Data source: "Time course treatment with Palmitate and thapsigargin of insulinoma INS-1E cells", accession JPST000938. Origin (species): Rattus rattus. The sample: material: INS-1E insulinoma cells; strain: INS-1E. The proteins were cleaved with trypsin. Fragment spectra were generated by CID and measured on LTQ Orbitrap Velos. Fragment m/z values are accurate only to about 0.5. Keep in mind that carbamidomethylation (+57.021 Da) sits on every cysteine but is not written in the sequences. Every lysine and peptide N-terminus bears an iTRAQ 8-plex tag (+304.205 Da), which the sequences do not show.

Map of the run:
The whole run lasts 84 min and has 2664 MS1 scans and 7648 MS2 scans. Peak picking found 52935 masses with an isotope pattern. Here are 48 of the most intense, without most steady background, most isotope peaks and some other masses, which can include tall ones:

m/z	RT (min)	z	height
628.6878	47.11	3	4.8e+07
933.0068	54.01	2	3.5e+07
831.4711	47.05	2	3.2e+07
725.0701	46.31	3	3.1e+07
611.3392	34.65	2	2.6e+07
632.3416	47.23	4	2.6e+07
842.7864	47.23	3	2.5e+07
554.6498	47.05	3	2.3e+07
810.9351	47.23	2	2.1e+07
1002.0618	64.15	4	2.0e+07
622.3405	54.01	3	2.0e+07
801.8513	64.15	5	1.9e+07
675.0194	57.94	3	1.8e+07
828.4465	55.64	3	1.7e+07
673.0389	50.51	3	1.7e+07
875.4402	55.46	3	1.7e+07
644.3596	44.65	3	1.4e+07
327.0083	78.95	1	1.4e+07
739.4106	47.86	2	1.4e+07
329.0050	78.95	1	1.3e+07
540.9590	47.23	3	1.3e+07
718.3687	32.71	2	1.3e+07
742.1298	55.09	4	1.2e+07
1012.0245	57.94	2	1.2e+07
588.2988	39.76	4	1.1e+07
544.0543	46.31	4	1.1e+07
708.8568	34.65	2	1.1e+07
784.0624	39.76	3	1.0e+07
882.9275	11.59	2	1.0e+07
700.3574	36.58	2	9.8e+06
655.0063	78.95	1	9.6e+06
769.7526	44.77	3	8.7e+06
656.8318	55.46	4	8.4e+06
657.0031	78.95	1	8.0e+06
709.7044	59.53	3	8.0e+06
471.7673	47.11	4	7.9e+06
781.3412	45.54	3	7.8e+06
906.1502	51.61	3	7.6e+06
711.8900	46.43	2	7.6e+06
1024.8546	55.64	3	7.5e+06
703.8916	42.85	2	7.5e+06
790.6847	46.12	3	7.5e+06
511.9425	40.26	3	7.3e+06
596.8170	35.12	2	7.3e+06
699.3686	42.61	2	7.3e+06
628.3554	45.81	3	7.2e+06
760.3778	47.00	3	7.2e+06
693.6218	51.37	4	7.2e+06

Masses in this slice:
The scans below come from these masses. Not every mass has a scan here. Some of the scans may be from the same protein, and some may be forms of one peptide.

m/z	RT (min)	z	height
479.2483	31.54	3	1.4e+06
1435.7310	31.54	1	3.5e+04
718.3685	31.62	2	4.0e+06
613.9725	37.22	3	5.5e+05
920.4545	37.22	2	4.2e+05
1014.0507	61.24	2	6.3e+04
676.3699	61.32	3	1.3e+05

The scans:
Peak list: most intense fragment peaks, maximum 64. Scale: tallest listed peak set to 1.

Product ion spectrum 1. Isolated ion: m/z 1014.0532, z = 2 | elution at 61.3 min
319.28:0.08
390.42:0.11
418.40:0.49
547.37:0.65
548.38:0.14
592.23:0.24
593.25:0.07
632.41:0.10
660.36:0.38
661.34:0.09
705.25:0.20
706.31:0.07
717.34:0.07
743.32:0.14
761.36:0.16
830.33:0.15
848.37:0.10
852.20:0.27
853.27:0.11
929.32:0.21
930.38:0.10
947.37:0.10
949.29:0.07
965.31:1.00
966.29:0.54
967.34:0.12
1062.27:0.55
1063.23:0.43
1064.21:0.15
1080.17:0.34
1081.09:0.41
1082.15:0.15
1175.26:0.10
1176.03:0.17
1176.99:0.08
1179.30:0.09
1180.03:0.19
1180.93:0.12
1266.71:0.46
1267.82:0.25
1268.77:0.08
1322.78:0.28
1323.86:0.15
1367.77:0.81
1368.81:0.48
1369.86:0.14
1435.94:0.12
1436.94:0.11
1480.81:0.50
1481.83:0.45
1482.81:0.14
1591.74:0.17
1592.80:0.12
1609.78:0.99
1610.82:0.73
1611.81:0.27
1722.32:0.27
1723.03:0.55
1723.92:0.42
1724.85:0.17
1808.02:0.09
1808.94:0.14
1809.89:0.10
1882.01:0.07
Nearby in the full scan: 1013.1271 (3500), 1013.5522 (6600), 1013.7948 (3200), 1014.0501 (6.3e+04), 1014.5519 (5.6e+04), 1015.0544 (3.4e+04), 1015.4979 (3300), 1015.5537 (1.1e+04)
Best candidate: IEITSVDLFLGSESGR
P(correct): 99%
Alternatives: nothing close
Identified fragments: 965.31: y9, 1609.78: y15, 1367.77: y13, 1610.82: y15 isotope, 547.37: b2, 966.29: y9 isotope, 1480.81: y14, 418.40: b1, 1368.81: y13 isotope, 1266.71: y12, 1481.83: y14 isotope, 660.36: b3, 1080.17: y10, 1322.78: b9, 852.20: y8, 1267.82: y12 isotope, 592.23: y6, 705.25: y7, 1591.74: y15-H2O, 761.36: b4, 830.33: b5-H2O, 1323.86: b9 isotope, 743.32: b4-H2O, 548.38: b2 isotope, 1435.94: b10, 1592.80: y15-H2O isotope, 1436.94: b10 isotope, 853.27: y8 isotope, 390.42: a1, 632.41: a3, 848.37: b5, 947.37: b6 or y9-H2O, 661.34: b3 isotope, 319.28: y3, 706.31: y7 isotope, 593.25: y6 isotope

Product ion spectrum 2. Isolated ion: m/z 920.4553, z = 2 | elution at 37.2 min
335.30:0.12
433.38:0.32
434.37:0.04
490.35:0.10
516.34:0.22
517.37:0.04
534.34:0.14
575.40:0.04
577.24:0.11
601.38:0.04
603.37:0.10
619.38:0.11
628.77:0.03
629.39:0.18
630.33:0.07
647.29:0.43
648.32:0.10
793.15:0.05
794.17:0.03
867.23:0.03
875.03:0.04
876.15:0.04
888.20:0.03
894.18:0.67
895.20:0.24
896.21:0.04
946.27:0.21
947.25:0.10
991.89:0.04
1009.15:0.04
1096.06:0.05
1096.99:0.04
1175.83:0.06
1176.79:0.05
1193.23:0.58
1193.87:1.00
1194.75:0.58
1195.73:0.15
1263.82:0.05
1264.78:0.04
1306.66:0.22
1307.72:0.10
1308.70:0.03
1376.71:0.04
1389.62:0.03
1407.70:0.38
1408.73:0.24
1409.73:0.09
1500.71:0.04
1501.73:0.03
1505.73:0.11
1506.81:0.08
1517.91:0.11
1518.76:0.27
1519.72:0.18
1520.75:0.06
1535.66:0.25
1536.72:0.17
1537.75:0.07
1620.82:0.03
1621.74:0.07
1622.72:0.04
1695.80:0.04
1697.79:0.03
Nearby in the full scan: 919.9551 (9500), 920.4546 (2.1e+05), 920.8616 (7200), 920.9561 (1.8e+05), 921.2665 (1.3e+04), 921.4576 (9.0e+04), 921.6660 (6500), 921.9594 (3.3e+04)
Best candidate: QTLPSDTSELECR
P(correct): 99%
Alternatives: nothing close
Identified fragments: 1193.87: y10, 894.18: y7, 1194.75: y10 isotope, 647.29: b3, 1407.70: y12, 433.38: b1, 1408.73: y12 isotope, 895.20: y7 isotope, 516.34: b2-H2O, 1306.66: y11, 946.27: b6, 629.39: b3-H2O, 534.34: b2, 335.30: y2, 577.24: y4, 619.38: a3, 1505.73: b11, 947.25: b6 isotope, 1307.72: y11 isotope, 648.32: b3 isotope, 1506.81: b11 isotope, 1263.82: b9, 793.15: y6, 1376.71: b10, 434.37: b1 isotope, 1264.78: b9 isotope, 1389.62: y12-H2O, 794.17: y6 isotope

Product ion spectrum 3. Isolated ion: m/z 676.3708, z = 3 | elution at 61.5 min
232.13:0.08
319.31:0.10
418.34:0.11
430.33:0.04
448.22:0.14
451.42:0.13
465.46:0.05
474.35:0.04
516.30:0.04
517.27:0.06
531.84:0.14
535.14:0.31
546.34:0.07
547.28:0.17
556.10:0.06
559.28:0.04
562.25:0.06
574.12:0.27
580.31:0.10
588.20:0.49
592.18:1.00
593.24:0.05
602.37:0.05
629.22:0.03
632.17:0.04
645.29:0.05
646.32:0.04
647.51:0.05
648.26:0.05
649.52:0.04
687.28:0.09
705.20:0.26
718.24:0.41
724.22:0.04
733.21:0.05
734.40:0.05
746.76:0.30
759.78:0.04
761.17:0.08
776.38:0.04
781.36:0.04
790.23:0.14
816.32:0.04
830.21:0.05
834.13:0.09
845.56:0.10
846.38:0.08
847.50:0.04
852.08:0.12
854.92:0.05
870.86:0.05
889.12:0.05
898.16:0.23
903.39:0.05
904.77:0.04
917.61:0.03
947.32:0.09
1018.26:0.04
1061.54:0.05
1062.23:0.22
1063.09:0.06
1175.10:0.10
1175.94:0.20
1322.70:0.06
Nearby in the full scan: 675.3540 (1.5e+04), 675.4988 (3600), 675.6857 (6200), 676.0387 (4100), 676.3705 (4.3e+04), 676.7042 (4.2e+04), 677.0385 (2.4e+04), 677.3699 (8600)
Same neutral mass as scan 1, in a different charge state and at about the same time. Shared peaks include scan 1's b1, b2, b9, y3, y6 and y7.
Best candidate: IEITSVDLFLGSESGR
P(correct): 99%
Alternatives: nothing close
Identified fragments: 592.18: y6, 588.20: b8++, 718.24: b10++, 535.14: y5, 746.76: b11++, 574.12: y6-H2O, 705.20: y7, 898.16: b14++, 547.28: b2, 790.23: b12++, 448.22: y4, 531.84: y10-H2O++ or b7++, 418.34: b1, 319.31: y3, 947.32: b6 or y9-H2O, 687.28: y7-H2O, 232.13: y2, 1322.70: b9, 593.24: y6 isotope, 854.92: b13++, 781.36: b12-H2O++

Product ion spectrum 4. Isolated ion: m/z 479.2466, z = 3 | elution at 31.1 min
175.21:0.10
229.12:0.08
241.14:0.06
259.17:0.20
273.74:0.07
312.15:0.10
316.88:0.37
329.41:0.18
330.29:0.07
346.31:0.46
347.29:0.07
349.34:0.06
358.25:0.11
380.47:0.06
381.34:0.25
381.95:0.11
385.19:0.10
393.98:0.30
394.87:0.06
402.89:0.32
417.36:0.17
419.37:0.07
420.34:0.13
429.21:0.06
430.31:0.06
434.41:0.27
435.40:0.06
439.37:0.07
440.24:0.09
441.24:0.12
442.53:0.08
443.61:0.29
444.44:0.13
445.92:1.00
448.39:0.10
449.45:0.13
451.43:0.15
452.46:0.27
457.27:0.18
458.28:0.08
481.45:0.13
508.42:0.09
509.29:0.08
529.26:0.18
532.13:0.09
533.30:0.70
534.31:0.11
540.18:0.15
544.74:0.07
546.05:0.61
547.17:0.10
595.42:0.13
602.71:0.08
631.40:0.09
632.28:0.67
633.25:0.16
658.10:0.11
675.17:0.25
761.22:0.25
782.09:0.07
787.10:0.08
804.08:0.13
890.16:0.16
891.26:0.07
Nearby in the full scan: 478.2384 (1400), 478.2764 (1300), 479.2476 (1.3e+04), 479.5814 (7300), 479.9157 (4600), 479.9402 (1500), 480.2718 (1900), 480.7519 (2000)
Best candidate: EVVEEAENGR
P(correct): 99%
Alternatives: nothing close
Identified fragments: 445.92: b5++, 533.30: b2, 632.28: b3, 546.05: y5 or b7++, 346.31: y3, 402.89: y7++, 452.46: y8++, 675.17: y6, 761.22: b4, 633.25: b3 isotope, 890.16: b5, 804.08: y7, 481.45: b6++, 534.31: b2 isotope, 631.40: b9++, 602.71: b8++, 787.10: y7-NH3, 273.74: y5++, 891.26: b5 isotope

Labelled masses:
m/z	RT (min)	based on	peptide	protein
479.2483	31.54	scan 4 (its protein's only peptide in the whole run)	EVVEEAENGR	Ptma (rests on one peptide)
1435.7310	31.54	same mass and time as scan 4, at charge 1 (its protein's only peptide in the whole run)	EVVEEAENGR	Ptma (rests on one peptide)
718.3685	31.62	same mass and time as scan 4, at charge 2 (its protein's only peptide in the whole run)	EVVEEAENGR	Ptma (rests on one peptide)
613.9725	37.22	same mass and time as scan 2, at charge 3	QTLPSDTSELECR	Wasf2
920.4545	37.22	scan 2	QTLPSDTSELECR	Wasf2
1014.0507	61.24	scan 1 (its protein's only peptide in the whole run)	IEITSVDLFLGSESGR	Trappc11 (rests on one peptide)
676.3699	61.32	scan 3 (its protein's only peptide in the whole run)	IEITSVDLFLGSESGR	Trappc11 (rests on one peptide)